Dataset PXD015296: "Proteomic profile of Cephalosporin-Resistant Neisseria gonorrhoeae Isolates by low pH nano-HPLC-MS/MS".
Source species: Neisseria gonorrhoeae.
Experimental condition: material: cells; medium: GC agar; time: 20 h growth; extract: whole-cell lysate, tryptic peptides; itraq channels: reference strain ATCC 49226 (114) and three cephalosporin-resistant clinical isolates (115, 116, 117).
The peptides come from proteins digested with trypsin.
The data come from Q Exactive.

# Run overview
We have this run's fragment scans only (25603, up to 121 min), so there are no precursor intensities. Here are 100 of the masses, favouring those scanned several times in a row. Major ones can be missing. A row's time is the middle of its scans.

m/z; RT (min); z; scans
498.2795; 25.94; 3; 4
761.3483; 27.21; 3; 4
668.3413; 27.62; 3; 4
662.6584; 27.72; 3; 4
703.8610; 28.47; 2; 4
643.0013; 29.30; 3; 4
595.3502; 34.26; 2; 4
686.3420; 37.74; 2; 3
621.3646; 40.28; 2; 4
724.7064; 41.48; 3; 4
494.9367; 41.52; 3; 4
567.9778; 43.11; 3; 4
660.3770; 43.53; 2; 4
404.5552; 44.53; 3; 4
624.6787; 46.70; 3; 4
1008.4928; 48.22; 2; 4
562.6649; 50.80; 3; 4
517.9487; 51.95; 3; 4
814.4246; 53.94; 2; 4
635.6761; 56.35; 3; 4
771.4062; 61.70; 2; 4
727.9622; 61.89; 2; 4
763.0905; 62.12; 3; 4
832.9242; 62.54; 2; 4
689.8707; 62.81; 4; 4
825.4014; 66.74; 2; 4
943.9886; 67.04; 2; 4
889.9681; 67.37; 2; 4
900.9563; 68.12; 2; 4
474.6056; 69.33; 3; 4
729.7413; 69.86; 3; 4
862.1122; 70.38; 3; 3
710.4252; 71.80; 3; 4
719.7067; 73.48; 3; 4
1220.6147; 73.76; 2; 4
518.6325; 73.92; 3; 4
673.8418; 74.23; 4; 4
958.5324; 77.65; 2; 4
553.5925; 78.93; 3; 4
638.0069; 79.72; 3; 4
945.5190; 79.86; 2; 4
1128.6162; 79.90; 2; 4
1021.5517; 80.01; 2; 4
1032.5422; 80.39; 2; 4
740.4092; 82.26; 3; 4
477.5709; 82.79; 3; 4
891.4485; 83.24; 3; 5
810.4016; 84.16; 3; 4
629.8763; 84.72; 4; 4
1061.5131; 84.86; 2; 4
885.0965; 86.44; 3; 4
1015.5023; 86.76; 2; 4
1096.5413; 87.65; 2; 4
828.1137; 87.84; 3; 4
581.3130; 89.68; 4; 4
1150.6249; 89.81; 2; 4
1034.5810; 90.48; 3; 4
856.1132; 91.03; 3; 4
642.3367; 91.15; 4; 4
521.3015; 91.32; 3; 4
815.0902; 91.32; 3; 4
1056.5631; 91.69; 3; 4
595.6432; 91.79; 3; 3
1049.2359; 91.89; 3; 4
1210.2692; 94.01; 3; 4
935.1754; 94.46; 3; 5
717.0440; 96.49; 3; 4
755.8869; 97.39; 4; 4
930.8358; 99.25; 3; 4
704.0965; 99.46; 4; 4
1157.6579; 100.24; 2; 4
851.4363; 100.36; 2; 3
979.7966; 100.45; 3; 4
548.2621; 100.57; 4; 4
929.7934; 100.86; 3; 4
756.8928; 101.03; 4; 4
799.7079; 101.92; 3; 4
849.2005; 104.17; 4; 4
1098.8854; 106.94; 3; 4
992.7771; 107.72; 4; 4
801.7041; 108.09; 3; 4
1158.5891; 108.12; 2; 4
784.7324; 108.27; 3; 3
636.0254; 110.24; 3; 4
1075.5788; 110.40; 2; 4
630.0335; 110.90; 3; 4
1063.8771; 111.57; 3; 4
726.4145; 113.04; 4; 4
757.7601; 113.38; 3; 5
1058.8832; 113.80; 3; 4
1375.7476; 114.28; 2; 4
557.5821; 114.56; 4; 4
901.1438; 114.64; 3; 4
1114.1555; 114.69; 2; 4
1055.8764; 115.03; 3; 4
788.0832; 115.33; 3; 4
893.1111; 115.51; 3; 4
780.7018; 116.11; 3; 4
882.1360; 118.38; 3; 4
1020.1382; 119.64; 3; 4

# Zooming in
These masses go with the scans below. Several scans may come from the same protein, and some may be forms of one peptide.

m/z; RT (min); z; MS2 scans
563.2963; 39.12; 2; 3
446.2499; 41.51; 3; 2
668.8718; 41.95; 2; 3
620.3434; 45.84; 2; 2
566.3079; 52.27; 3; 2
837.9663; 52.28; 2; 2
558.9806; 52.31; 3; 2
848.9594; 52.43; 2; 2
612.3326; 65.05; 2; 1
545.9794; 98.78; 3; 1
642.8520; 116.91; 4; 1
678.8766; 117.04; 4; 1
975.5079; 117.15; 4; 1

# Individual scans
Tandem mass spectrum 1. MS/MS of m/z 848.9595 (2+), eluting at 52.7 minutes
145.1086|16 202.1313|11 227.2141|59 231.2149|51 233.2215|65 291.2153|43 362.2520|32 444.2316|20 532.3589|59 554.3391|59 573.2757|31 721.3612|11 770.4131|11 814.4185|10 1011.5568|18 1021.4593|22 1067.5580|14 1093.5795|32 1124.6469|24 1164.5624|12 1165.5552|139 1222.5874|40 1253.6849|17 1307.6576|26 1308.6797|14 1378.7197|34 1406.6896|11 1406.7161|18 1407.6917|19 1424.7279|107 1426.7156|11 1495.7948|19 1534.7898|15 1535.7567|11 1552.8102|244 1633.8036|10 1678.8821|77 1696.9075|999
Hits:
#1 [iTRAQ4plex]-GAGNEIQLTDGIAK[iTRAQ4plex] with a sodium ion in place of a proton (+21.982 Da); the site is not settled, very likely, 90%
Protein: UTP--glucose-1-phosphate uridylyltransferase (gtaB, A0A1D3FGZ1)
Peak assignments:
145.1086|16(cleaved tag) 202.1313|11(b1) 227.2141|59(?) 231.2149|51(?) 233.2215|65(?) 291.2153|43(y1) 362.2520|32(y2) 444.2316|20(b4) 532.3589|59(y4) 554.3391|59(?) 573.2757|31(b5) 721.3612|11(?) 770.4131|11(y6) 814.4185|10(b7) 1011.5568|18(y8) 1021.4593|22(?) 1067.5580|14(?) 1093.5795|32(?) 1124.6469|24(y9) 1164.5624|12(?) 1165.5552|139(b10) 1222.5874|40(b11) 1253.6849|17(y10) 1307.6576|26(?) 1308.6797|14(?) 1378.7197|34(?) 1406.6896|11(b13) 1406.7161|18(?) 1407.6917|19(?) 1424.7279|107(?) 1426.7156|11(?) 1495.7948|19(y13) 1534.7898|15(?) 1535.7567|11(?) 1552.8102|244(?) 1633.8036|10(?) 1678.8821|77(?) 1696.9075|999(precursor)

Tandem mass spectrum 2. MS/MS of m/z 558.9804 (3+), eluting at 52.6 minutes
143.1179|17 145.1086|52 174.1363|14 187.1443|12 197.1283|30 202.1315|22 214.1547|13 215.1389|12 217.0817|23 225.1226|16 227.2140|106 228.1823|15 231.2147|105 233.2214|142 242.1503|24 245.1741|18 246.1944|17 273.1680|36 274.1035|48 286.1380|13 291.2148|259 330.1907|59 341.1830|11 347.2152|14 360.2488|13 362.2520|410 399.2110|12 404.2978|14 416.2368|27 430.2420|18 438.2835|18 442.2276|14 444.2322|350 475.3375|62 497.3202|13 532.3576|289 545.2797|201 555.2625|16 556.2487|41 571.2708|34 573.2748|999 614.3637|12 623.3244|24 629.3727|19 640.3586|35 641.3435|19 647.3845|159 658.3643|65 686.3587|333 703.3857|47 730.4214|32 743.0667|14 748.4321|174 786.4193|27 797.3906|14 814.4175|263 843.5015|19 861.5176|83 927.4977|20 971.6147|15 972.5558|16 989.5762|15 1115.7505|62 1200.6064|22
Against scan 1, the neutral mass is about 21.99 Da lighter. Shared peaks include that scan's b1, b4, b5, b7, y1, y2 and y4. Shifted by that mass: that scan's b11 to 1200.6064, y6 to 748.4321, y8 to 989.5762.
Hits:
#1 [iTRAQ4plex]-GAGNEIQLTDGIAK[iTRAQ4plex], near certain, 99%
Protein: UTP--glucose-1-phosphate uridylyltransferase (gtaB, A0A1D3FGZ1)
Peak assignments:
143.1179|17(?) 145.1086|52(cleaved tag) 174.1363|14(a1) 187.1443|12(internal-LT-CO) 197.1283|30(internal-LT-H2O) 202.1315|22(b1) 214.1547|13(internal-IQ-CO) 215.1389|12(internal-LT) 217.0817|23(internal-TD) 225.1226|16(?) 227.2140|106(?) 228.1823|15(?) 231.2147|105(?) 233.2214|142(?) 242.1503|24(internal-IQ) 245.1741|18(a2) 246.1944|17(?) 273.1680|36(b2) 274.1035|48(internal-TDG) 286.1380|13(internal-DGI) 291.2148|259(y1) 330.1907|59(b3) 341.1830|11(?) 347.2152|14(?) 360.2488|13(?) 362.2520|410(y2) 399.2110|12(?) 404.2978|14(?) 416.2368|27(a4) 430.2420|18(?) 438.2835|18(?) 442.2276|14(?) 444.2322|350(b4) 475.3375|62(y3) 497.3202|13(?) 532.3576|289(y4) 545.2797|201(a5) 555.2625|16(b5-H2O) 556.2487|41(b5-NH3) 571.2708|34(?) 573.2748|999(b5) 614.3637|12(?) 623.3244|24(?) 629.3727|19(y5-H2O) 640.3586|35(?) 641.3435|19(?) 647.3845|159(y5) 658.3643|65(a6) 686.3587|333(b6) 703.3857|47(?) 730.4214|32(y6-H2O) 743.0667|14(?) 748.4321|174(y6) 786.4193|27(a7) 797.3906|14(b7-NH3) 814.4175|263(b7) 843.5015|19(y7-H2O) 861.5176|83(y7) 927.4977|20(b8) 971.6147|15(?) 972.5558|16(y8-NH3) 989.5762|15(y8) 1115.7505|62(?) 1200.6064|22(b11)

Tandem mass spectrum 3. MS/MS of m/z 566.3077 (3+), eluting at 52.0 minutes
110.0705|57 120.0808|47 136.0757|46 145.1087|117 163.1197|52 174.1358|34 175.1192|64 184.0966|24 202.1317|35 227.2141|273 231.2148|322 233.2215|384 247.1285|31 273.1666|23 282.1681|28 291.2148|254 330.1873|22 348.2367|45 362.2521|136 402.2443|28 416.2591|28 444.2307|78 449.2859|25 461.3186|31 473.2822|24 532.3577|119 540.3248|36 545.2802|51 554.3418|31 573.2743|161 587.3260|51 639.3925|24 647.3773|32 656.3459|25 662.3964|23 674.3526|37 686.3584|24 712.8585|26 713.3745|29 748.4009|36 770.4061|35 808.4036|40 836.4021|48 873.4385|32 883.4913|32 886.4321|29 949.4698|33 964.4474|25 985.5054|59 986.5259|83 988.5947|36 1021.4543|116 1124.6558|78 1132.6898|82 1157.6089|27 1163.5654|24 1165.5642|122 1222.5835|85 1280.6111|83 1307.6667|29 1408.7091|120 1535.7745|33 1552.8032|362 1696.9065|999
The same neutral mass as scan 1, at another charge. Recurring here: scan 1's b5, b10, b11, y1, y2, y4, y6 and y9.
Hits:
#1 [iTRAQ4plex]-GAGNEIQLTDGIAK[iTRAQ4plex] with a sodium ion in place of a proton (+21.982 Da); the site is not settled, very likely, 90%
Protein: UTP--glucose-1-phosphate uridylyltransferase (gtaB, A0A1D3FGZ1)
Peak assignments:
110.0705|57(?) 120.0808|47(?) 136.0757|46(?) 145.1087|117(cleaved tag) 163.1197|52(?) 174.1358|34(a1) 175.1192|64(?) 184.0966|24(?) 202.1317|35(b1) 227.2141|273(?) 231.2148|322(?) 233.2215|384(?) 247.1285|31(?) 273.1666|23(b2) 282.1681|28(?) 291.2148|254(y1) 330.1873|22(b3) 348.2367|45(?) 362.2521|136(y2) 402.2443|28(?) 416.2591|28(?) 444.2307|78(b4) 449.2859|25(?) 461.3186|31(?) 473.2822|24(?) 532.3577|119(y4) 540.3248|36(?) 545.2802|51(a5) 554.3418|31(?) 573.2743|161(b5) 587.3260|51(?) 639.3925|24(?) 647.3773|32(?) 656.3459|25(?) 662.3964|23(?) 674.3526|37(?) 686.3584|24(b6) 712.8585|26(?) 713.3745|29(?) 748.4009|36(y13(2+)) 770.4061|35(y6) 808.4036|40(?) 836.4021|48(?) 873.4385|32(?) 883.4913|32(y7) 886.4321|29(?) 949.4698|33(?) 964.4474|25(?) 985.5054|59(?) 986.5259|83(?) 988.5947|36(?) 1021.4543|116(?) 1124.6558|78(y9) 1132.6898|82(?) 1157.6089|27(?) 1163.5654|24(?) 1165.5642|122(b10) 1222.5835|85(b11) 1280.6111|83(?) 1307.6667|29(?) 1408.7091|120(?) 1535.7745|33(?) 1552.8032|362(?) 1696.9065|999(precursor)

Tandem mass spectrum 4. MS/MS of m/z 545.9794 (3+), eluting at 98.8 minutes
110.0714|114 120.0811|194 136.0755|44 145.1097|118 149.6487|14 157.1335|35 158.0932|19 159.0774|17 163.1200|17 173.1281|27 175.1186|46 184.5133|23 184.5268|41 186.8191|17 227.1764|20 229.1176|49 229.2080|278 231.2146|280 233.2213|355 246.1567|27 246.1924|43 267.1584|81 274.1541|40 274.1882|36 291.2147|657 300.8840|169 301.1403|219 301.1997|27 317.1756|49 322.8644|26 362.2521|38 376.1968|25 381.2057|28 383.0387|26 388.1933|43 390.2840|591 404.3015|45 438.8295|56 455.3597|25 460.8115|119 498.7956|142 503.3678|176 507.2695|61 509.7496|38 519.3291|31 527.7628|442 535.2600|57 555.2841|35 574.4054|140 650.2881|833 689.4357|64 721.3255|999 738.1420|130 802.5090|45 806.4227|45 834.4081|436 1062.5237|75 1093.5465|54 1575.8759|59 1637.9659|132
Hits:
#1 [iTRAQ4plex]-ENFDALLDAIVK[iTRAQ4plex], near certain, 99%
Protein: Large ribosomal subunit protein uL1 (rplA, Q5F5R2)
Peak assignments:
110.0714|114(?) 120.0811|194(immonium F) 136.0755|44(?) 145.1097|118(cleaved tag) 149.6487|14(?) 157.1335|35(?) 158.0932|19(?) 159.0774|17(?) 163.1200|17(?) 173.1281|27(?) 175.1186|46(?) 184.5133|23(?) 184.5268|41(?) 186.8191|17(?) 227.1764|20(internal-LL) 229.1176|49(internal-LD) 229.2080|278(?) 231.2146|280(?) 233.2213|355(?) 246.1567|27(a1) 246.1924|43(?) 267.1584|81(?) 274.1541|40(b1) 274.1882|36(y1-NH3) 291.2147|657(y1) 300.8840|169(?) 301.1403|219(?) 301.1997|27(?) 317.1756|49(?) 322.8644|26(?) 362.2521|38(?) 376.1968|25(?) 381.2057|28(?) 383.0387|26(?) 388.1933|43(b2) 390.2840|591(y2) 404.3015|45(?) 438.8295|56(?) 455.3597|25(?) 460.8115|119(?) 498.7956|142(?) 503.3678|176(y3) 507.2695|61(a3) 509.7496|38(?) 519.3291|31(?) 527.7628|442(?) 535.2600|57(b3) 555.2841|35(?) 574.4054|140(y4) 650.2881|833(b4) 689.4357|64(y5) 721.3255|999(b5) 738.1420|130(?) 802.5090|45(y6) 806.4227|45(?) 834.4081|436(b6) 1062.5237|75(b8) 1093.5465|54(?) 1575.8759|59(?) 1637.9659|132(?)

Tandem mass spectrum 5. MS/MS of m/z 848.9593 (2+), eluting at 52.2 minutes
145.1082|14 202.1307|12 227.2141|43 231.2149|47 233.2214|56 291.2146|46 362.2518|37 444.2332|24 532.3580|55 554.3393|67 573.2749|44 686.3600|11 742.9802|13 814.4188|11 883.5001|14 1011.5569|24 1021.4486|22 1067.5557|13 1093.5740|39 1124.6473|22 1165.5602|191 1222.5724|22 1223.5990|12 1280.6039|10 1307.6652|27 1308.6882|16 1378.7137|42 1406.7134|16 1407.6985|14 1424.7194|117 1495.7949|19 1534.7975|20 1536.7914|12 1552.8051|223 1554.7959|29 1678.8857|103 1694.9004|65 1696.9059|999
The same precursor as scan 1. The peaks in common include that scan's b11, b13, y1, y2, y4, y8, y9 and y13.
Hits:
#1 [iTRAQ4plex]-GAGNEIQLTDGIAK[iTRAQ4plex] plus a sodium ion in place of a proton (+21.982 Da), site not determined, very likely, 90%
Protein: UTP--glucose-1-phosphate uridylyltransferase (gtaB, A0A1D3FGZ1)
Peak assignments:
145.1082|14(cleaved tag) 202.1307|12(b1) 227.2141|43(?) 231.2149|47(?) 233.2214|56(?) 291.2146|46(y1) 362.2518|37(y2) 444.2332|24(b4) 532.3580|55(y4) 554.3393|67(?) 573.2749|44(b5) 686.3600|11(b6) 742.9802|13(?) 814.4188|11(b7) 883.5001|14(y7) 1011.5569|24(y8) 1021.4486|22(?) 1067.5557|13(?) 1093.5740|39(?) 1124.6473|22(y9) 1165.5602|191(b10) 1222.5724|22(b11) 1223.5990|12(?) 1280.6039|10(?) 1307.6652|27(?) 1308.6882|16(?) 1378.7137|42(a13) 1406.7134|16(b13) 1407.6985|14(?) 1424.7194|117(?) 1495.7949|19(y13) 1534.7975|20(?) 1536.7914|12(?) 1552.8051|223(?) 1554.7959|29(?) 1678.8857|103(?) 1694.9004|65(?) 1696.9059|999(precursor)

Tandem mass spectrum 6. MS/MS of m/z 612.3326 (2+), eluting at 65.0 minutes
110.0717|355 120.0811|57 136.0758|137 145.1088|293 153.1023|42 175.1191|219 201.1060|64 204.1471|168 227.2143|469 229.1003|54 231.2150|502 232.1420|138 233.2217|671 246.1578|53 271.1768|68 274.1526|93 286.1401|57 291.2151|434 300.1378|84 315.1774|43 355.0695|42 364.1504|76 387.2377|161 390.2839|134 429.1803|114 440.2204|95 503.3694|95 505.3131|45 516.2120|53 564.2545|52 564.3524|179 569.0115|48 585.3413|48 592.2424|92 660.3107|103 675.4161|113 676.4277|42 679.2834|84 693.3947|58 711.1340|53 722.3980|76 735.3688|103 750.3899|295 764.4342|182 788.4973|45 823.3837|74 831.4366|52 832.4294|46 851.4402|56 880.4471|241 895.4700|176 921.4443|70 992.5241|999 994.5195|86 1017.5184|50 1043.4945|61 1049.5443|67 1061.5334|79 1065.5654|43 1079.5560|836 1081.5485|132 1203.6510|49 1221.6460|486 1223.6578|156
Hits:
#1 [iTRAQ4plex]-SPMAEYILR, near certain, 99%
Protein: protein-tyrosine-phosphatase (yfkJ, A0A5K1QHL1)
Peak assignments:
110.0717|355(?) 120.0811|57(?) 136.0758|137(immonium Y) 145.1088|293(cleaved tag) 153.1023|42(?) 175.1191|219(y1) 201.1060|64(?) 204.1471|168(a1) 227.2143|469(?) 229.1003|54(?) 231.2150|502(?) 232.1420|138(b1) 233.2217|671(?) 246.1578|53(?) 271.1768|68(y2-NH3) 274.1526|93(?) 286.1401|57(?) 291.2151|434(?) 300.1378|84(internal-PMA) 315.1774|43(?) 355.0695|42(?) 364.1504|76(internal-AEY) 387.2377|161(?) 390.2839|134(?) 429.1803|114(internal-PMAE) 440.2204|95(?) 503.3694|95(?) 505.3131|45(?) 516.2120|53(?) 564.2545|52(?) 564.3524|179(y4) 569.0115|48(?) 585.3413|48(?) 592.2424|92(internal-PMAEY) 660.3107|103(b5) 675.4161|113(?) 676.4277|42(?) 679.2834|84(?) 693.3947|58(y5) 711.1340|53(?) 722.3980|76(?) 735.3688|103(?) 750.3899|295(?) 764.4342|182(y6) 788.4973|45(?) 823.3837|74(b6) 831.4366|52(?) 832.4294|46(?) 851.4402|56(?) 880.4471|241(?) 895.4700|176(y7) 921.4443|70(?) 992.5241|999(y8) 994.5195|86(?) 1017.5184|50(?) 1043.4945|61(?) 1049.5443|67(b8) 1061.5334|79(?) 1065.5654|43(?) 1079.5560|836(?) 1081.5485|132(?) 1203.6510|49(?) 1221.6460|486(?) 1223.6578|156(precursor)

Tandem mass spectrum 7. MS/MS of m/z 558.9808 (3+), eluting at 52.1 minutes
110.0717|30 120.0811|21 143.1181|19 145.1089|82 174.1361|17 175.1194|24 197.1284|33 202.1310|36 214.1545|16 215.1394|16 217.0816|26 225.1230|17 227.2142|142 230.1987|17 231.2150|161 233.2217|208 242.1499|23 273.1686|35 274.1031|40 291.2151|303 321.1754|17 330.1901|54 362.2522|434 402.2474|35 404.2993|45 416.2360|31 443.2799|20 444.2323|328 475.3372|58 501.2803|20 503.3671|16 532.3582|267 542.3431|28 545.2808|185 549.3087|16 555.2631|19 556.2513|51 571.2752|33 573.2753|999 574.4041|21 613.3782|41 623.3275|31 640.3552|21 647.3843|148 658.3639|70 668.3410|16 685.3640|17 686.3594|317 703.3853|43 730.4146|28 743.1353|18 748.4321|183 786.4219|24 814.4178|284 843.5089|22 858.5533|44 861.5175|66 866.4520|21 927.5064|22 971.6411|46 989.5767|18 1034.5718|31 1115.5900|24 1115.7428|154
Same precursor as scan 2. Shared peaks include scan 2's y1, y2, y3, y4, y5, y6, y7 and y8.
Hits:
#1 [iTRAQ4plex]-GAGNEIQLTDGIAK[iTRAQ4plex], near certain, 99%
Protein: UTP--glucose-1-phosphate uridylyltransferase (gtaB, A0A1D3FGZ1)
Peak assignments:
110.0717|30(?) 120.0811|21(?) 143.1181|19(?) 145.1089|82(cleaved tag) 174.1361|17(a1) 175.1194|24(?) 197.1284|33(internal-LT-H2O) 202.1310|36(b1) 214.1545|16(internal-IQ-CO) 215.1394|16(internal-LT) 217.0816|26(internal-TD) 225.1230|17(?) 227.2142|142(?) 230.1987|17(?) 231.2150|161(?) 233.2217|208(?) 242.1499|23(internal-IQ) 273.1686|35(b2) 274.1031|40(internal-TDG) 291.2151|303(y1) 321.1754|17(?) 330.1901|54(b3) 362.2522|434(y2) 402.2474|35(?) 404.2993|45(?) 416.2360|31(a4) 443.2799|20(?) 444.2323|328(b4) 475.3372|58(y3) 501.2803|20(?) 503.3671|16(?) 532.3582|267(y4) 542.3431|28(?) 545.2808|185(a5) 549.3087|16(?) 555.2631|19(b5-H2O) 556.2513|51(b5-NH3) 571.2752|33(?) 573.2753|999(b5) 574.4041|21(?) 613.3782|41(?) 623.3275|31(?) 640.3552|21(?) 647.3843|148(y5) 658.3639|70(a6) 668.3410|16(?) 685.3640|17(?) 686.3594|317(b6) 703.3853|43(?) 730.4146|28(?) 743.1353|18(?) 748.4321|183(y6) 786.4219|24(a7) 814.4178|284(b7) 843.5089|22(y7-H2O) 858.5533|44(?) 861.5175|66(y7) 866.4520|21(?) 927.5064|22(b8) 971.6411|46(?) 989.5767|18(y8) 1034.5718|31(?) 1115.5900|24(?) 1115.7428|154(?)
Another precursor seems to contribute: [iTRAQ4plex]-LAGGVAVIK[iTRAQ4plex] (2+, m/z 558.37): y2 404.2993, y3 503.3671, b5 542.3431, y4 574.4041, b6 613.3782, y8 858.5533

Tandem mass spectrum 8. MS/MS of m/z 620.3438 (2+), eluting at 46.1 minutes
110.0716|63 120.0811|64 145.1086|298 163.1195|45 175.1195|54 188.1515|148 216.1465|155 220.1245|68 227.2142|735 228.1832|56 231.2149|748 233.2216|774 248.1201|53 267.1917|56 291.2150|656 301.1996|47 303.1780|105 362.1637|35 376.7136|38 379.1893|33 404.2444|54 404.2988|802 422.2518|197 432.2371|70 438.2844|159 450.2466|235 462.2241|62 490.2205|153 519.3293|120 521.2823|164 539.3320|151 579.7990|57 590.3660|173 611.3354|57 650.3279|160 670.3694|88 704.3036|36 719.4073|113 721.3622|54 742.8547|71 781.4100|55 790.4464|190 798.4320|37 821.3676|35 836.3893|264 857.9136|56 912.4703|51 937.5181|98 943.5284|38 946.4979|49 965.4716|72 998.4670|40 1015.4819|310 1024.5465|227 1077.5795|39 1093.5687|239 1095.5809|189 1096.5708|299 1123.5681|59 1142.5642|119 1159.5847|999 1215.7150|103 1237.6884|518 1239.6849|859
Hits:
#1 [iTRAQ4plex]-ASFAEADLK[iTRAQ4plex], near certain, 99%
Protein: Large ribosomal subunit protein uL1 (rplA, Q5F5R2)
Peak assignments:
110.0716|63(?) 120.0811|64(immonium F) 145.1086|298(cleaved tag) 163.1195|45(?) 175.1195|54(?) 188.1515|148(a1) 216.1465|155(b1) 220.1245|68(?) 227.2142|735(?) 228.1832|56(?) 231.2149|748(?) 233.2216|774(?) 248.1201|53(?) 267.1917|56(?) 291.2150|656(y1) 301.1996|47(?) 303.1780|105(b2) 362.1637|35(?) 376.7136|38(?) 379.1893|33(?) 404.2444|54(?) 404.2988|802(y2) 422.2518|197(a3) 432.2371|70(b3-H2O) 438.2844|159(?) 450.2466|235(b3) 462.2241|62(?) 490.2205|153(?) 519.3293|120(y3) 521.2823|164(b4) 539.3320|151(?) 579.7990|57(?) 590.3660|173(y4) 611.3354|57(precursor-H2O(2+)) 650.3279|160(b5) 670.3694|88(?) 704.3036|36(?) 719.4073|113(y5) 721.3622|54(b6) 742.8547|71(?) 781.4100|55(?) 790.4464|190(y6) 798.4320|37(?) 821.3676|35(?) 836.3893|264(b7) 857.9136|56(?) 912.4703|51(?) 937.5181|98(y7) 943.5284|38(?) 946.4979|49(?) 965.4716|72(?) 998.4670|40(?) 1015.4819|310(?) 1024.5465|227(y8) 1077.5795|39(?) 1093.5687|239(?) 1095.5809|189(?) 1096.5708|299(?) 1123.5681|59(?) 1142.5642|119(?) 1159.5847|999(?) 1215.7150|103(?) 1237.6884|518(?) 1239.6849|859(precursor)

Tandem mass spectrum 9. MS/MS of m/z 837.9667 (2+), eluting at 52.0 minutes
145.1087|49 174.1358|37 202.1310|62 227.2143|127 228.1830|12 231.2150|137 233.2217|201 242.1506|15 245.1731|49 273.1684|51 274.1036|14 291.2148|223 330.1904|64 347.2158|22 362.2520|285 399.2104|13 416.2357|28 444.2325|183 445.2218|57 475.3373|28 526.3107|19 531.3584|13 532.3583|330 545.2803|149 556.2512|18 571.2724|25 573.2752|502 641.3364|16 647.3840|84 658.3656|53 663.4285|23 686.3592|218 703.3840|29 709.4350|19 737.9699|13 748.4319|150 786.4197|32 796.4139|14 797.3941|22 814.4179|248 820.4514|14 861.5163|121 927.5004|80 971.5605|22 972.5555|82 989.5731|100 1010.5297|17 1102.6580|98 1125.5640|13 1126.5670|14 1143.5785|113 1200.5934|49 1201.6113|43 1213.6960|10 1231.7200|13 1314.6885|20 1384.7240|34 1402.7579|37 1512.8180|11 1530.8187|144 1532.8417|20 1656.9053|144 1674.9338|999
The same neutral mass as scan 2, at another charge. Shared peaks include scan 2's y1, y2, y3, y4, y5, y6, y7 and y8.
Hits:
#1 [iTRAQ4plex]-GAGNEIQLTDGIAK[iTRAQ4plex], near certain, 99%
Protein: UTP--glucose-1-phosphate uridylyltransferase (gtaB, A0A1D3FGZ1)
Peak assignments:
145.1087|49(cleaved tag) 174.1358|37(a1) 202.1310|62(b1) 227.2143|127(?) 228.1830|12(?) 231.2150|137(?) 233.2217|201(?) 242.1506|15(internal-IQ) 245.1731|49(a2) 273.1684|51(b2) 274.1036|14(internal-TDG) 291.2148|223(y1) 330.1904|64(b3) 347.2158|22(?) 362.2520|285(y2) 399.2104|13(?) 416.2357|28(a4) 444.2325|183(b4) 445.2218|57(?) 475.3373|28(y3) 526.3107|19(?) 531.3584|13(?) 532.3583|330(y4) 545.2803|149(a5) 556.2512|18(b5-NH3) 571.2724|25(?) 573.2752|502(b5) 641.3364|16(?) 647.3840|84(y5) 658.3656|53(a6) 663.4285|23(?) 686.3592|218(b6) 703.3840|29(?) 709.4350|19(?) 737.9699|13(?) 748.4319|150(y6) 786.4197|32(a7) 796.4139|14(b7-H2O) 797.3941|22(b7-NH3) 814.4179|248(b7) 820.4514|14(?) 861.5163|121(y7) 927.5004|80(b8) 971.5605|22(y8-H2O) 972.5555|82(y8-NH3) 989.5731|100(y8) 1010.5297|17(b9-H2O) 1102.6580|98(y9) 1125.5640|13(b10-H2O) 1126.5670|14(b10-H2O isotope) 1143.5785|113(b10) 1200.5934|49(b11) 1201.6113|43(?) 1213.6960|10(y10-H2O) 1231.7200|13(?) 1314.6885|20(?) 1384.7240|34(b13) 1402.7579|37(y12) 1512.8180|11(?) 1530.8187|144(?) 1532.8417|20(?) 1656.9053|144(?) 1674.9338|999(precursor)

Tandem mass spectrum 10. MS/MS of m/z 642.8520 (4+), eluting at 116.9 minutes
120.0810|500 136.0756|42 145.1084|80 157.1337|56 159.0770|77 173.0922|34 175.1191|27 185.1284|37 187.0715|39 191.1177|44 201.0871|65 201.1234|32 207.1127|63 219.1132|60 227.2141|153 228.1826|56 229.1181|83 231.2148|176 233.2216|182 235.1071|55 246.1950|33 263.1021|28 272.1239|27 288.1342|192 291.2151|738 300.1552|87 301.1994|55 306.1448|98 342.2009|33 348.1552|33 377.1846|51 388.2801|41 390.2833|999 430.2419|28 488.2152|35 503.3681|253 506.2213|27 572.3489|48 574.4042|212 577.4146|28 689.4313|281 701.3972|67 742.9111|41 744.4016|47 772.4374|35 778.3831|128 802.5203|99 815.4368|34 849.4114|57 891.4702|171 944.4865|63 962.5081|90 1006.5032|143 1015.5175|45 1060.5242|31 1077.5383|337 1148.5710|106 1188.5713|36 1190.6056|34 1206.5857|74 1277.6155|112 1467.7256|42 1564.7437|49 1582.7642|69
Against scan 4, the neutral mass is about 932.46 Da heavier. The peaks in common include that scan's y1, y2, y3, y4, y5 and y6. Shifted by that mass: scan 4's b3 to 1467.7256 (b12 here), b4 to 1582.7642 (b13 here).
Hits:
#1 ASFAEADLK[iTRAQ4plex]ENFDALLDAIVK[iTRAQ4plex], near certain, 99%
Protein: Large ribosomal subunit protein uL1 (rplA, Q5F5R2)
Peak assignments:
120.0810|500(immonium F) 136.0756|42(?) 145.1084|80(cleaved tag) 157.1337|56(internal-AL-CO) 159.0770|77(b2) 173.0922|34(internal-AE-CO) 175.1191|27(?) 185.1284|37(internal-AL) 187.0715|39(internal-AD) 191.1177|44(internal-FA-CO) 201.0871|65(internal-AE) 201.1234|32(internal-DL-CO) 207.1127|63(internal-SF-CO) 219.1132|60(internal-FA) 227.2141|153(?) 228.1826|56(?) 229.1181|83(internal-DL) 231.2148|176(?) 233.2216|182(?) 235.1071|55(internal-SF) 246.1950|33(?) 263.1021|28(internal-FD) 272.1239|27(internal-AEA) 288.1342|192(b3-H2O) 291.2151|738(y1) 300.1552|87(internal-ADL) 301.1994|55(?) 306.1448|98(b3) 342.2009|33(internal-LLD) 348.1552|33(internal-FAE) 377.1846|51(b4) 388.2801|41(?) 390.2833|999(y2) 430.2419|28(?) 488.2152|35(b5-H2O) 503.3681|253(y3) 506.2213|27(b5) 572.3489|48(internal-ADLK[iTRAQ4plex]) 574.4042|212(y4) 577.4146|28(?) 689.4313|281(y5) 701.3972|67(?) 742.9111|41(?) 744.4016|47(?) 772.4374|35(?) 778.3831|128(?) 802.5203|99(y6) 815.4368|34(?) 849.4114|57(?) 891.4702|171(?) 944.4865|63(?) 962.5081|90(?) 1006.5032|143(?) 1015.5175|45(?) 1060.5242|31(?) 1077.5383|337(?) 1148.5710|106(?) 1188.5713|36(?) 1190.6056|34(?) 1206.5857|74(?) 1277.6155|112(?) 1467.7256|42(b12) 1564.7437|49(b13-H2O) 1582.7642|69(b13)

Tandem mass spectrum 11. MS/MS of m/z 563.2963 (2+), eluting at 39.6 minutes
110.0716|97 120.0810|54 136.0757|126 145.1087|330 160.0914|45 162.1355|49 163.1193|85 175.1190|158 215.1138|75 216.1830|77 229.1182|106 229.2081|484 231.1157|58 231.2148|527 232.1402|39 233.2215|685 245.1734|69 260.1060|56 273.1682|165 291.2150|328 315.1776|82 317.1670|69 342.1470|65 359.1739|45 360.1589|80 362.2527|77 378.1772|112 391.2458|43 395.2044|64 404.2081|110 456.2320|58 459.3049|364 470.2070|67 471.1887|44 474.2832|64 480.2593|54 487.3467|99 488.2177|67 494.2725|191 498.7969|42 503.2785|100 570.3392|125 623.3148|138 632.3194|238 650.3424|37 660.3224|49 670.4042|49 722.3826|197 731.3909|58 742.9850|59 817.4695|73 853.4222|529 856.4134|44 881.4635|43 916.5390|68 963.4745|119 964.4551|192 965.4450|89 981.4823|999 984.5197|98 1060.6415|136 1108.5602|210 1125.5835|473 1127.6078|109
Hits:
#1 [iTRAQ4plex]-QMVEVYGR, near certain, 99%
Protein: UTP--glucose-1-phosphate uridylyltransferase (gtaB, A0A1D3FGZ1)
Peak assignments:
110.0716|97(?) 120.0810|54(?) 136.0757|126(immonium Y) 145.1087|330(cleaved tag) 160.0914|45(?) 162.1355|49(?) 163.1193|85(?) 175.1190|158(y1) 215.1138|75(y2-NH3) 216.1830|77(?) 229.1182|106(?) 229.2081|484(?) 231.1157|58(?) 231.2148|527(?) 232.1402|39(y2) 233.2215|685(?) 245.1734|69(a1) 260.1060|56(?) 273.1682|165(b1) 291.2150|328(?) 315.1776|82(?) 317.1670|69(?) 342.1470|65(internal-MVE-H2O) 359.1739|45(?) 360.1589|80(internal-MVE) 362.2527|77(?) 378.1772|112(y3-NH3) 391.2458|43(?) 395.2044|64(y3) 404.2081|110(b2) 456.2320|58(?) 459.3049|364(?) 470.2070|67(?) 471.1887|44(?) 474.2832|64(?) 480.2593|54(?) 487.3467|99(?) 488.2177|67(?) 494.2725|191(y4) 498.7969|42(?) 503.2785|100(b3) 570.3392|125(?) 623.3148|138(y5) 632.3194|238(b4) 650.3424|37(?) 660.3224|49(?) 670.4042|49(?) 722.3826|197(y6) 731.3909|58(b5) 742.9850|59(?) 817.4695|73(?) 853.4222|529(y7) 856.4134|44(?) 881.4635|43(?) 916.5390|68(?) 963.4745|119(?) 964.4551|192(?) 965.4450|89(?) 981.4823|999(?) 984.5197|98(?) 1060.6415|136(?) 1108.5602|210(?) 1125.5835|473(precursor) 1127.6078|109(?)

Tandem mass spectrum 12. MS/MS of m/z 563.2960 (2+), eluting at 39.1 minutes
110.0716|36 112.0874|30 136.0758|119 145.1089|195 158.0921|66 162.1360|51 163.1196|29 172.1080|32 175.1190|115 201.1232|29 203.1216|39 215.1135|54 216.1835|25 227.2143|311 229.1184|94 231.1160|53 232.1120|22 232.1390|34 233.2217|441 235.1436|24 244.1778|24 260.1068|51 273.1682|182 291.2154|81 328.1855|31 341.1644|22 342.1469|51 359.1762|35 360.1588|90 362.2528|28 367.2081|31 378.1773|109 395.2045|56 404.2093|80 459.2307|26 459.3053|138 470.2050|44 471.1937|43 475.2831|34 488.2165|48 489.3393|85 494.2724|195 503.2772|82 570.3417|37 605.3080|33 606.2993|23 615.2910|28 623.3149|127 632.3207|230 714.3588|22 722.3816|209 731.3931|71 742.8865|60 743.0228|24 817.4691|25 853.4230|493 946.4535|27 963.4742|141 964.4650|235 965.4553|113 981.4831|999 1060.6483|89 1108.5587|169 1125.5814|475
The same precursor as scan 11. The peaks in common include that scan's b5, y1, y2, y3, y4, y5, y6 and y7.
Hits:
#1 [iTRAQ4plex]-QMVEVYGR, near certain, 99%
Protein: UTP--glucose-1-phosphate uridylyltransferase (gtaB, A0A1D3FGZ1)
Peak assignments:
110.0716|36(?) 112.0874|30(immonium R-NH3) 136.0758|119(immonium Y) 145.1089|195(cleaved tag) 158.0921|66(y1-NH3) 162.1360|51(?) 163.1196|29(?) 172.1080|32(?) 175.1190|115(y1) 201.1232|29(?) 203.1216|39(?) 215.1135|54(y2-NH3) 216.1835|25(?) 227.2143|311(?) 229.1184|94(?) 231.1160|53(?) 232.1120|22(?) 232.1390|34(y2) 233.2217|441(?) 235.1436|24(?) 244.1778|24(?) 260.1068|51(?) 273.1682|182(b1) 291.2154|81(?) 328.1855|31(internal-VEV) 341.1644|22(?) 342.1469|51(internal-MVE-H2O) 359.1762|35(?) 360.1588|90(internal-MVE) 362.2528|28(?) 367.2081|31(?) 378.1773|109(y3-NH3) 395.2045|56(y3) 404.2093|80(b2) 459.2307|26(internal-MVEV) 459.3053|138(?) 470.2050|44(?) 471.1937|43(?) 475.2831|34(a3) 488.2165|48(?) 489.3393|85(?) 494.2724|195(y4) 503.2772|82(b3) 570.3417|37(?) 605.3080|33(y5-H2O) 606.2993|23(?) 615.2910|28(b4-NH3) 623.3149|127(y5) 632.3207|230(b4) 714.3588|22(b5-NH3) 722.3816|209(y6) 731.3931|71(b5) 742.8865|60(?) 743.0228|24(?) 817.4691|25(?) 853.4230|493(y7) 946.4535|27(?) 963.4742|141(?) 964.4650|235(?) 965.4553|113(?) 981.4831|999(?) 1060.6483|89(?) 1108.5587|169(?) 1125.5814|475(precursor)

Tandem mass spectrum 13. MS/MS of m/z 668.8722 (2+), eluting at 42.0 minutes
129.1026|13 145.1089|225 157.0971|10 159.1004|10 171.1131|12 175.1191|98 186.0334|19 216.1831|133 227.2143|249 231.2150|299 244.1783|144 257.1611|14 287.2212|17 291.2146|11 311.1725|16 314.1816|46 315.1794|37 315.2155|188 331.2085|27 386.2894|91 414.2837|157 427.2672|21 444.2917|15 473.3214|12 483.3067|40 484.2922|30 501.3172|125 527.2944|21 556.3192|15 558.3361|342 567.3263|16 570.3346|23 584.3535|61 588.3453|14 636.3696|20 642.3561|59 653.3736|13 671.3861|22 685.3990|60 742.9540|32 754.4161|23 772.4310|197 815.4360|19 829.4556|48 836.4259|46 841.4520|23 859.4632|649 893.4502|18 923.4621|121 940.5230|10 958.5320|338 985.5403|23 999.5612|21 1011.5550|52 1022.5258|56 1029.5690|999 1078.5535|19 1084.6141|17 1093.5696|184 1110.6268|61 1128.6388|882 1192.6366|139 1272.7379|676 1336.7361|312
Hits:
#1 [iTRAQ4plex]-VAVSSTM[Oxidation]GLGVR, near certain, 99%
Protein: Large ribosomal subunit protein uL1 (rplA, Q5F5R2)
Peak assignments:
129.1026|13(?) 145.1089|225(cleaved tag) 157.0971|10(?) 159.1004|10(?) 171.1131|12(?) 175.1191|98(y1) 186.0334|19(?) 216.1831|133(a1) 227.2143|249(?) 231.2150|299(?) 244.1783|144(b1) 257.1611|14(y2-NH3) 287.2212|17(a2) 291.2146|11(?) 311.1725|16(?) 314.1816|46(y3-NH3) 315.1794|37(?) 315.2155|188(b2) 331.2085|27(y3) 386.2894|91(a3) 414.2837|157(b3) 427.2672|21(y4-NH3) 444.2917|15(y4) 473.3214|12(a4) 483.3067|40(b4-H2O) 484.2922|30(y5-NH3) 501.3172|125(b4) 527.2944|21(?) 556.3192|15(?) 558.3361|342(?) 567.3263|16(?) 570.3346|23(b5-H2O) 584.3535|61(y6-CH4SO) 588.3453|14(b5) 636.3696|20(?) 642.3561|59(?) 653.3736|13(?) 671.3861|22(b6-H2O) 685.3990|60(y7-CH4SO) 742.9540|32(?) 754.4161|23(?) 772.4310|197(y8-CH4SO) 815.4360|19(?) 829.4556|48(b8-CH4SO) 836.4259|46(b7) 841.4520|23(?) 859.4632|649(y9-CH4SO) 893.4502|18(b8) 923.4621|121(y9) 940.5230|10(?) 958.5320|338(y10-CH4SO) 985.5403|23(?) 999.5612|21(b10-CH4SO) 1011.5550|52(?) 1022.5258|56(y10) 1029.5690|999(y11-CH4SO) 1078.5535|19(?) 1084.6141|17(?) 1093.5696|184(y11) 1110.6268|61(?) 1128.6388|882(?) 1192.6366|139(?) 1272.7379|676(?) 1336.7361|312(precursor)

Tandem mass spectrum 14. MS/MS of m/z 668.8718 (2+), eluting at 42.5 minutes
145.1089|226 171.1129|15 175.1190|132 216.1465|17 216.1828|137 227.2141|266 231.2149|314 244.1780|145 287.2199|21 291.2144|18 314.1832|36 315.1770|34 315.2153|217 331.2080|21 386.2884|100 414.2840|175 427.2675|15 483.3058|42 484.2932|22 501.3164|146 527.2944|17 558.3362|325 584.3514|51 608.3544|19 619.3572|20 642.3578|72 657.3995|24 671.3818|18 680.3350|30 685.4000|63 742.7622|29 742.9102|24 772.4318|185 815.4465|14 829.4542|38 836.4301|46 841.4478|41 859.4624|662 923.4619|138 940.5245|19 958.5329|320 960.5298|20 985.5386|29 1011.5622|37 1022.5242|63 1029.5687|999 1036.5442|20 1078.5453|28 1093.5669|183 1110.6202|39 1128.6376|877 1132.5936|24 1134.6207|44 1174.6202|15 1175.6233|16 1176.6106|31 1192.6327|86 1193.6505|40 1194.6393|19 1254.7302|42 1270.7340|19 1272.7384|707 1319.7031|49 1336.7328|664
Same precursor as scan 13. Recurring here: scan 13's b3, b4, b7, y1, y3, y9, y10 and y11.
Hits:
#1 [iTRAQ4plex]-VAVSSTM[Oxidation]GLGVR, near certain, 99%
Protein: Large ribosomal subunit protein uL1 (rplA, Q5F5R2)
Peak assignments:
145.1089|226(cleaved tag) 171.1129|15(?) 175.1190|132(y1) 216.1465|17(?) 216.1828|137(a1) 227.2141|266(?) 231.2149|314(?) 244.1780|145(b1) 287.2199|21(a2) 291.2144|18(?) 314.1832|36(y3-NH3) 315.1770|34(?) 315.2153|217(b2) 331.2080|21(y3) 386.2884|100(a3) 414.2840|175(b3) 427.2675|15(y4-NH3) 483.3058|42(b4-H2O) 484.2932|22(y5-NH3) 501.3164|146(b4) 527.2944|17(?) 558.3362|325(?) 584.3514|51(y6-CH4SO) 608.3544|19(?) 619.3572|20(?) 642.3578|72(?) 657.3995|24(?) 671.3818|18(b6-H2O) 680.3350|30(?) 685.4000|63(y7-CH4SO) 742.7622|29(?) 742.9102|24(?) 772.4318|185(y8-CH4SO) 815.4465|14(?) 829.4542|38(b8-CH4SO) 836.4301|46(b7) 841.4478|41(?) 859.4624|662(y9-CH4SO) 923.4619|138(y9) 940.5245|19(?) 958.5329|320(y10-CH4SO) 960.5298|20(?) 985.5386|29(?) 1011.5622|37(?) 1022.5242|63(y10) 1029.5687|999(y11-CH4SO) 1036.5442|20(?) 1078.5453|28(?) 1093.5669|183(y11) 1110.6202|39(?) 1128.6376|877(?) 1132.5936|24(?) 1134.6207|44(?) 1174.6202|15(?) 1175.6233|16(?) 1176.6106|31(?) 1192.6327|86(?) 1193.6505|40(?) 1194.6393|19(?) 1254.7302|42(?) 1270.7340|19(?) 1272.7384|707(?) 1319.7031|49(?) 1336.7328|664(precursor)

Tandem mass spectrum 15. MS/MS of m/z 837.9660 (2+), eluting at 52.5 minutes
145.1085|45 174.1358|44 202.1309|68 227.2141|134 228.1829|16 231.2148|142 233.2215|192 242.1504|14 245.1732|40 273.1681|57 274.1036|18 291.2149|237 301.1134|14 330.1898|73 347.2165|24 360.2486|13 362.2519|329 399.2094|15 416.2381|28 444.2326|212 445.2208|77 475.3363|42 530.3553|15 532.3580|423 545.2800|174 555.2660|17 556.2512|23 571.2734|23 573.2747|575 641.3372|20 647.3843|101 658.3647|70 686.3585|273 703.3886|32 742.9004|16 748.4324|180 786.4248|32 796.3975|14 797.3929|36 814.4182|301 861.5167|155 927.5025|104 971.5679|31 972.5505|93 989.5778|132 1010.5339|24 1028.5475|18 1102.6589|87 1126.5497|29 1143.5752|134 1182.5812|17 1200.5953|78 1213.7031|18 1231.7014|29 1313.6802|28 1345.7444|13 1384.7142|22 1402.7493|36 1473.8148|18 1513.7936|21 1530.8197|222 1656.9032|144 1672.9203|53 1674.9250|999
Same precursor as scan 9. Recurring here: scan 9's y2, y3, y4, y5, y6, y7, y8 and y9.
Hits:
#1 [iTRAQ4plex]-GAGNEIQLTDGIAK[iTRAQ4plex], near certain, 99%
Protein: UTP--glucose-1-phosphate uridylyltransferase (gtaB, A0A1D3FGZ1)
Peak assignments:
145.1085|45(cleaved tag) 174.1358|44(a1) 202.1309|68(b1) 227.2141|134(?) 228.1829|16(?) 231.2148|142(?) 233.2215|192(?) 242.1504|14(internal-IQ) 245.1732|40(a2) 273.1681|57(b2) 274.1036|18(internal-TDG) 291.2149|237(y1) 301.1134|14(internal-GNE) 330.1898|73(b3) 347.2165|24(?) 360.2486|13(?) 362.2519|329(y2) 399.2094|15(?) 416.2381|28(a4) 444.2326|212(b4) 445.2208|77(?) 475.3363|42(y3) 530.3553|15(?) 532.3580|423(y4) 545.2800|174(a5) 555.2660|17(b5-H2O) 556.2512|23(b5-NH3) 571.2734|23(?) 573.2747|575(b5) 641.3372|20(?) 647.3843|101(y5) 658.3647|70(a6) 686.3585|273(b6) 703.3886|32(?) 742.9004|16(?) 748.4324|180(y6) 786.4248|32(a7) 796.3975|14(?) 797.3929|36(b7-NH3) 814.4182|301(b7) 861.5167|155(y7) 927.5025|104(b8) 971.5679|31(y8-H2O) 972.5505|93(y8-NH3) 989.5778|132(y8) 1010.5339|24(b9-H2O) 1028.5475|18(b9) 1102.6589|87(y9) 1126.5497|29(b10-NH3) 1143.5752|134(b10) 1182.5812|17(b11-H2O) 1200.5953|78(b11) 1213.7031|18(?) 1231.7014|29(y10) 1313.6802|28(b12) 1345.7444|13(y11) 1384.7142|22(b13) 1402.7493|36(?) 1473.8148|18(y13) 1513.7936|21(?) 1530.8197|222(?) 1656.9032|144(?) 1672.9203|53(?) 1674.9250|999(precursor)

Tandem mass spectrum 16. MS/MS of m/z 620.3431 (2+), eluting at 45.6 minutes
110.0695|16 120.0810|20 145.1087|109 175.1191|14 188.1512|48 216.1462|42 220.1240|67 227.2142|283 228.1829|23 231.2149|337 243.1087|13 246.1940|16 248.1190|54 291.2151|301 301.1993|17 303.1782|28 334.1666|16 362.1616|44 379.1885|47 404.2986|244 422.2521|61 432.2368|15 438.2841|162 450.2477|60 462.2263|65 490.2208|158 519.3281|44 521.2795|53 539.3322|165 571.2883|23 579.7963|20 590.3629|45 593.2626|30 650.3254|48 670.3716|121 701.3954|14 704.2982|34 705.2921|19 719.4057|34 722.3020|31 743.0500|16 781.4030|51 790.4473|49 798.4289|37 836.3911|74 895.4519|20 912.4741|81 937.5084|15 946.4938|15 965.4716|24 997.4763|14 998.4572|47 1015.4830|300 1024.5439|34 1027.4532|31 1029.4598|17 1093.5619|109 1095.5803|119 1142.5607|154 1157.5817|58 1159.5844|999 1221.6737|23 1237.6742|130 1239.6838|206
The same precursor as scan 8. Shared peaks include scan 8's y1, y2, y3, y4, y5, y6, y7 and y8.
Hits:
#1 [iTRAQ4plex]-ASFAEADLK[iTRAQ4plex], near certain, 99%
Protein: Large ribosomal subunit protein uL1 (rplA, Q5F5R2)
Peak assignments:
110.0695|16(?) 120.0810|20(immonium F) 145.1087|109(cleaved tag) 175.1191|14(?) 188.1512|48(a1) 216.1462|42(b1) 220.1240|67(?) 227.2142|283(?) 228.1829|23(?) 231.2149|337(?) 243.1087|13(?) 246.1940|16(?) 248.1190|54(?) 291.2151|301(y1) 301.1993|17(?) 303.1782|28(b2) 334.1666|16(?) 362.1616|44(?) 379.1885|47(?) 404.2986|244(y2) 422.2521|61(a3) 432.2368|15(b3-H2O) 438.2841|162(?) 450.2477|60(b3) 462.2263|65(?) 490.2208|158(?) 519.3281|44(y3) 521.2795|53(b4) 539.3322|165(?) 571.2883|23(?) 579.7963|20(?) 590.3629|45(y4) 593.2626|30(?) 650.3254|48(b5) 670.3716|121(?) 701.3954|14(y5-H2O) 704.2982|34(?) 705.2921|19(?) 719.4057|34(y5) 722.3020|31(?) 743.0500|16(?) 781.4030|51(?) 790.4473|49(y6) 798.4289|37(?) 836.3911|74(b7) 895.4519|20(?) 912.4741|81(?) 937.5084|15(y7) 946.4938|15(?) 965.4716|24(?) 997.4763|14(?) 998.4572|47(?) 1015.4830|300(?) 1024.5439|34(y8) 1027.4532|31(?) 1029.4598|17(?) 1093.5619|109(?) 1095.5803|119(?) 1142.5607|154(?) 1157.5817|58(?) 1159.5844|999(?) 1221.6737|23(?) 1237.6742|130(?) 1239.6838|206(precursor)

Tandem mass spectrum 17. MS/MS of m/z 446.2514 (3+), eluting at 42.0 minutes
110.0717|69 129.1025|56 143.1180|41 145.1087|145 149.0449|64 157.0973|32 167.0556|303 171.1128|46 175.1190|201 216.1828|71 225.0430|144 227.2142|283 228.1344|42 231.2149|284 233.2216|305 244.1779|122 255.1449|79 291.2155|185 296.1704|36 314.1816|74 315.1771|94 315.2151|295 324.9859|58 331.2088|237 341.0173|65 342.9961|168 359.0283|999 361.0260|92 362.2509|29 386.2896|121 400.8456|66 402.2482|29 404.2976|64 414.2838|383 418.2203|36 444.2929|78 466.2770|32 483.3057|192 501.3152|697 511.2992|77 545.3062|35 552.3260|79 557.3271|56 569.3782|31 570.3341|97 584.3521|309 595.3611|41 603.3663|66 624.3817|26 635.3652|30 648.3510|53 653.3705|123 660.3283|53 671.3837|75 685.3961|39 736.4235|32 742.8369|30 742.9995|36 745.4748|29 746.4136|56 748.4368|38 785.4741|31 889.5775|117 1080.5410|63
The same neutral mass as scan 13, at another charge and at about the same time. Recurring here: scan 13's b1, b2, b3, b4, y1, y3 and y4.
Hits:
#1 [iTRAQ4plex]-VAVSSTM[Oxidation]GLGVR, near certain, 99%
Protein: Large ribosomal subunit protein uL1 (rplA, Q5F5R2)
Peak assignments:
110.0717|69(?) 129.1025|56(?) 143.1180|41(?) 145.1087|145(cleaved tag) 149.0449|64(?) 157.0973|32(?) 167.0556|303(?) 171.1128|46(?) 175.1190|201(y1) 216.1828|71(a1) 225.0430|144(?) 227.2142|283(?) 228.1344|42(internal-GLG) 231.2149|284(?) 233.2216|305(?) 244.1779|122(b1) 255.1449|79(?) 291.2155|185(?) 296.1704|36(?) 314.1816|74(y3-NH3) 315.1771|94(?) 315.2151|295(b2) 324.9859|58(?) 331.2088|237(y3) 341.0173|65(?) 342.9961|168(?) 359.0283|999(?) 361.0260|92(?) 362.2509|29(?) 386.2896|121(a3) 400.8456|66(?) 402.2482|29(?) 404.2976|64(?) 414.2838|383(b3) 418.2203|36(?) 444.2929|78(y4) 466.2770|32(?) 483.3057|192(b4-H2O) 501.3152|697(b4) 511.2992|77(?) 545.3062|35(?) 552.3260|79(?) 557.3271|56(?) 569.3782|31(?) 570.3341|97(b5-H2O) 584.3521|309(y6-CH4SO) 595.3611|41(?) 603.3663|66(?) 624.3817|26(?) 635.3652|30(?) 648.3510|53(y6) 653.3705|123(?) 660.3283|53(?) 671.3837|75(b6-H2O) 685.3961|39(y7-CH4SO) 736.4235|32(?) 742.8369|30(?) 742.9995|36(?) 745.4748|29(?) 746.4136|56(?) 748.4368|38(?) 785.4741|31(?) 889.5775|117(?) 1080.5410|63(?)

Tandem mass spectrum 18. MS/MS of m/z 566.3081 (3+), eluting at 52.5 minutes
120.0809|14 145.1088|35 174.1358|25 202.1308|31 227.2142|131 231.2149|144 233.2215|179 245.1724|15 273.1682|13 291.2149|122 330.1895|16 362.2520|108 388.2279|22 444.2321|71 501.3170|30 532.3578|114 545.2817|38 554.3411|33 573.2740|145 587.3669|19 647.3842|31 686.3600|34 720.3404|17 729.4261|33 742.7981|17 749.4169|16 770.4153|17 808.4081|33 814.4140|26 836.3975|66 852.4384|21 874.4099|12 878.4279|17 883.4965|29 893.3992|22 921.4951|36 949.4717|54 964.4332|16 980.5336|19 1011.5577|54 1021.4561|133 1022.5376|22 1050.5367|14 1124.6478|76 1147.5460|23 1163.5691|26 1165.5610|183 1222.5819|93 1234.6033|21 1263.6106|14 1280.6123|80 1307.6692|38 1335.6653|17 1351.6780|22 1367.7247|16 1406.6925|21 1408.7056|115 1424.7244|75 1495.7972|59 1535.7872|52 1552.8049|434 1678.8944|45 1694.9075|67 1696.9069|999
Same neutral mass and time as scan 1, whose b11, b13, y2, y4, y6, y8, y9 and y13 recur. So this is probably the same peptide, although on its own this scan gives no match.
Hits: unidentified

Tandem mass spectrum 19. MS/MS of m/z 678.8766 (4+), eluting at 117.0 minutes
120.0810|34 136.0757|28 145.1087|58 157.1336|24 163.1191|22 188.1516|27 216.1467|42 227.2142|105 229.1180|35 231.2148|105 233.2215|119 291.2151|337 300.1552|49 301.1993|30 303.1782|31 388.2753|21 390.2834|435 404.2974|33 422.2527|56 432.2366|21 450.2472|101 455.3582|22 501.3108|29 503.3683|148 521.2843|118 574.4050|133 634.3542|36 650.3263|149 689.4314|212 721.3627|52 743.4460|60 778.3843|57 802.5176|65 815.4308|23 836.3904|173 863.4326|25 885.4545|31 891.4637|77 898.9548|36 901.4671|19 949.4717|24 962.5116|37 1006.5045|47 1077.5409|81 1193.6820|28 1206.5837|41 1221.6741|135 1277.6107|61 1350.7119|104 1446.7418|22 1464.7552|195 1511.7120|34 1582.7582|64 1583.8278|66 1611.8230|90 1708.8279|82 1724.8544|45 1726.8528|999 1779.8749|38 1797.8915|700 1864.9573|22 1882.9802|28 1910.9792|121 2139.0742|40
Relative to scan 10, the neutral mass is about 144.10 Da heavier. The peaks in common include scan 10's y1, y2, y3, y4, y5 and y6. Moved by the same mass: that scan's b2 to 303.1782, b3 to 450.2472, b4 to 521.2843, b5 to 650.3263, b12 to 1611.8230.
Hits:
#1 [iTRAQ4plex]-ASFAEADLK[iTRAQ4plex]ENFDALLDAIVK[iTRAQ4plex], near certain, 99%
Protein: Large ribosomal subunit protein uL1 (rplA, Q5F5R2)
Peak assignments:
120.0810|34(immonium F) 136.0757|28(?) 145.1087|58(cleaved tag) 157.1336|24(?) 163.1191|22(?) 188.1516|27(a1) 216.1467|42(b1) 227.2142|105(?) 229.1180|35(internal-DL) 231.2148|105(?) 233.2215|119(?) 291.2151|337(y1) 300.1552|49(internal-ADL) 301.1993|30(?) 303.1782|31(b2) 388.2753|21(?) 390.2834|435(y2) 404.2974|33(?) 422.2527|56(a3) 432.2366|21(b3-H2O) 450.2472|101(b3) 455.3582|22(?) 501.3108|29(?) 503.3683|148(y3) 521.2843|118(b4) 574.4050|133(y4) 634.3542|36(?) 650.3263|149(b5) 689.4314|212(y5) 721.3627|52(b6) 743.4460|60(?) 778.3843|57(?) 802.5176|65(y6) 815.4308|23(?) 836.3904|173(b7) 863.4326|25(?) 885.4545|31(?) 891.4637|77(?) 898.9548|36(?) 901.4671|19(?) 949.4717|24(b8) 962.5116|37(?) 1006.5045|47(?) 1077.5409|81(?) 1193.6820|28(a9) 1206.5837|41(?) 1221.6741|135(b9) 1277.6107|61(?) 1350.7119|104(b10) 1446.7418|22(b11-H2O) 1464.7552|195(b11) 1511.7120|34(?) 1582.7582|64(?) 1583.8278|66(a12) 1611.8230|90(b12) 1708.8279|82(b13-H2O) 1724.8544|45(?) 1726.8528|999(b13) 1779.8749|38(b14-H2O) 1797.8915|700(b14) 1864.9573|22(?) 1882.9802|28(a15) 1910.9792|121(b15) 2139.0742|40(b17)

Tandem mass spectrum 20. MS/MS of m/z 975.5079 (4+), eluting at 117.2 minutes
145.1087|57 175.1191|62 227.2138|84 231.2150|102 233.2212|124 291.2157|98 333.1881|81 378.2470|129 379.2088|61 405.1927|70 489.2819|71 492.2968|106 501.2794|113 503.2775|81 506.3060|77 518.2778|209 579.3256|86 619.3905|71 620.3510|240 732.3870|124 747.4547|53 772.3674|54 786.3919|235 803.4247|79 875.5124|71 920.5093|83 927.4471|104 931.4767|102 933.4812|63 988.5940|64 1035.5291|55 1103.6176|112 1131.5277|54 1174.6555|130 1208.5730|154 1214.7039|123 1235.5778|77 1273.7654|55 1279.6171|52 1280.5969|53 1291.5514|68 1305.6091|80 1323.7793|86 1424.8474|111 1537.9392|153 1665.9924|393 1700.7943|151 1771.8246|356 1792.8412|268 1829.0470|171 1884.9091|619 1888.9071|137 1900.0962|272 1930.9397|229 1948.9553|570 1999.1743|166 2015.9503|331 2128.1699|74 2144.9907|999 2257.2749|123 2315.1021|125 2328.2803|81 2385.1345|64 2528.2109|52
Hits:
#1 [iTRAQ4plex]-EMLPIVDK[iTRAQ4plex]PLIQYAVEEAVEAGC[Carbamidomethyl]TEM[Oxidation]VFVTGR, very likely, 90%
Protein: UTP--glucose-1-phosphate uridylyltransferase (gtaB, A0A1D3FGZ1)
Peak assignments:
145.1087|57(cleaved tag) 175.1191|62(y1) 227.2138|84(?) 231.2150|102(?) 233.2212|124(?) 291.2157|98(?) 333.1881|81(y3) 378.2470|129(?) 379.2088|61(?) 405.1927|70(b2) 489.2819|71(?) 492.2968|106(?) 501.2794|113(?) 503.2775|81(?) 506.3060|77(?) 518.2778|209(b3) 579.3256|86(y5) 619.3905|71(?) 620.3510|240(?) 732.3870|124(?) 747.4547|53(?) 772.3674|54(?) 786.3919|235(?) 803.4247|79(?) 875.5124|71(?) 920.5093|83(?) 927.4471|104(?) 931.4767|102(?) 933.4812|63(?) 988.5940|64(?) 1035.5291|55(?) 1103.6176|112(?) 1131.5277|54(?) 1174.6555|130(?) 1208.5730|154(y11-CH4SO) 1214.7039|123(b8) 1235.5778|77(?) 1273.7654|55(?) 1279.6171|52(y12-CH4SO) 1280.5969|53(?) 1291.5514|68(?) 1305.6091|80(?) 1323.7793|86(?) 1424.8474|111(b10) 1537.9392|153(b11) 1665.9924|393(b12) 1700.7943|151(?) 1771.8246|356(y16) 1792.8412|268(?) 1829.0470|171(b13) 1884.9091|619(?) 1888.9071|137(?) 1900.0962|272(b14) 1930.9397|229(?) 1948.9553|570(?) 1999.1743|166(b15) 2015.9503|331(?) 2128.1699|74(b16) 2144.9907|999(?) 2257.2749|123(b17) 2315.1021|125(?) 2328.2803|81(b18) 2385.1345|64(?) 2528.2109|52(?)
Another precursor seems to contribute: [iTRAQ4plex]-YAIQPTDTANEVHDALMEIGAAAVVADLQQLQSK[iTRAQ4plex] (4+, m/z 975.51): y1 291.2157, y2 378.2470, b2 379.2088, b3 492.2968, y3 506.3060, y4 619.3905, b4 620.3510, y5 747.4547, y6 875.5124, b7 933.4812, y7 988.5940, y8 1103.6176, y9 1174.6555

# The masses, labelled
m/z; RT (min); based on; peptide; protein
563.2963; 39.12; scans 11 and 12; [iTRAQ4plex]-QMVEVYGR; gtaB
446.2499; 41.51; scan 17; [iTRAQ4plex]-VAVSSTM[Oxidation]GLGVR; rplA
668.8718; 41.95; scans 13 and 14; [iTRAQ4plex]-VAVSSTM[Oxidation]GLGVR; rplA
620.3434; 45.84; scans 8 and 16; [iTRAQ4plex]-ASFAEADLK[iTRAQ4plex]; rplA
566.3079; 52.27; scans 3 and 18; [iTRAQ4plex]-GAGNEIQLTDGIAK[iTRAQ4plex], carrying a sodium ion in place of a proton (+21.982 Da) at an undetermined site; gtaB
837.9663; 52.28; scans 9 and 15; [iTRAQ4plex]-GAGNEIQLTDGIAK[iTRAQ4plex]; gtaB
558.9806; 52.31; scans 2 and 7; [iTRAQ4plex]-GAGNEIQLTDGIAK[iTRAQ4plex]; gtaB
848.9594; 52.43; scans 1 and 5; [iTRAQ4plex]-GAGNEIQLTDGIAK[iTRAQ4plex] with a sodium ion in place of a proton (+21.982 Da) (unlocalised); gtaB
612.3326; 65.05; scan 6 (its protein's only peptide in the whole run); [iTRAQ4plex]-SPMAEYILR; yfkJ (rests on one peptide)
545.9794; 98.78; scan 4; [iTRAQ4plex]-ENFDALLDAIVK[iTRAQ4plex]; rplA
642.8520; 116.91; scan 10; ASFAEADLK[iTRAQ4plex]ENFDALLDAIVK[iTRAQ4plex]; rplA
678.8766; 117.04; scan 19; [iTRAQ4plex]-ASFAEADLK[iTRAQ4plex]ENFDALLDAIVK[iTRAQ4plex]; rplA
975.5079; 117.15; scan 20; [iTRAQ4plex]-EMLPIVDK[iTRAQ4plex]PLIQYAVEEAVEAGC[Carbamidomethyl]TEM[Oxidation]VFVTGR; gtaB

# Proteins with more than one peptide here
- Scans 1, 2, 3, 5, 7, 9, 11, 12, 15 and 20: 3 peptides of UTP--glucose-1-phosphate uridylyltransferase (gtaB, A0A1D3FGZ1). These scans cover residues 28-59, 145-152 and 223-236 of its 289 residues.
- Scans 4, 8, 10, 13, 14, 16, 17 and 19: 4 peptides of Large ribosomal subunit protein uL1 (rplA, Q5F5R2). These scans cover residues 178-198 and 212-223 of its 231 residues.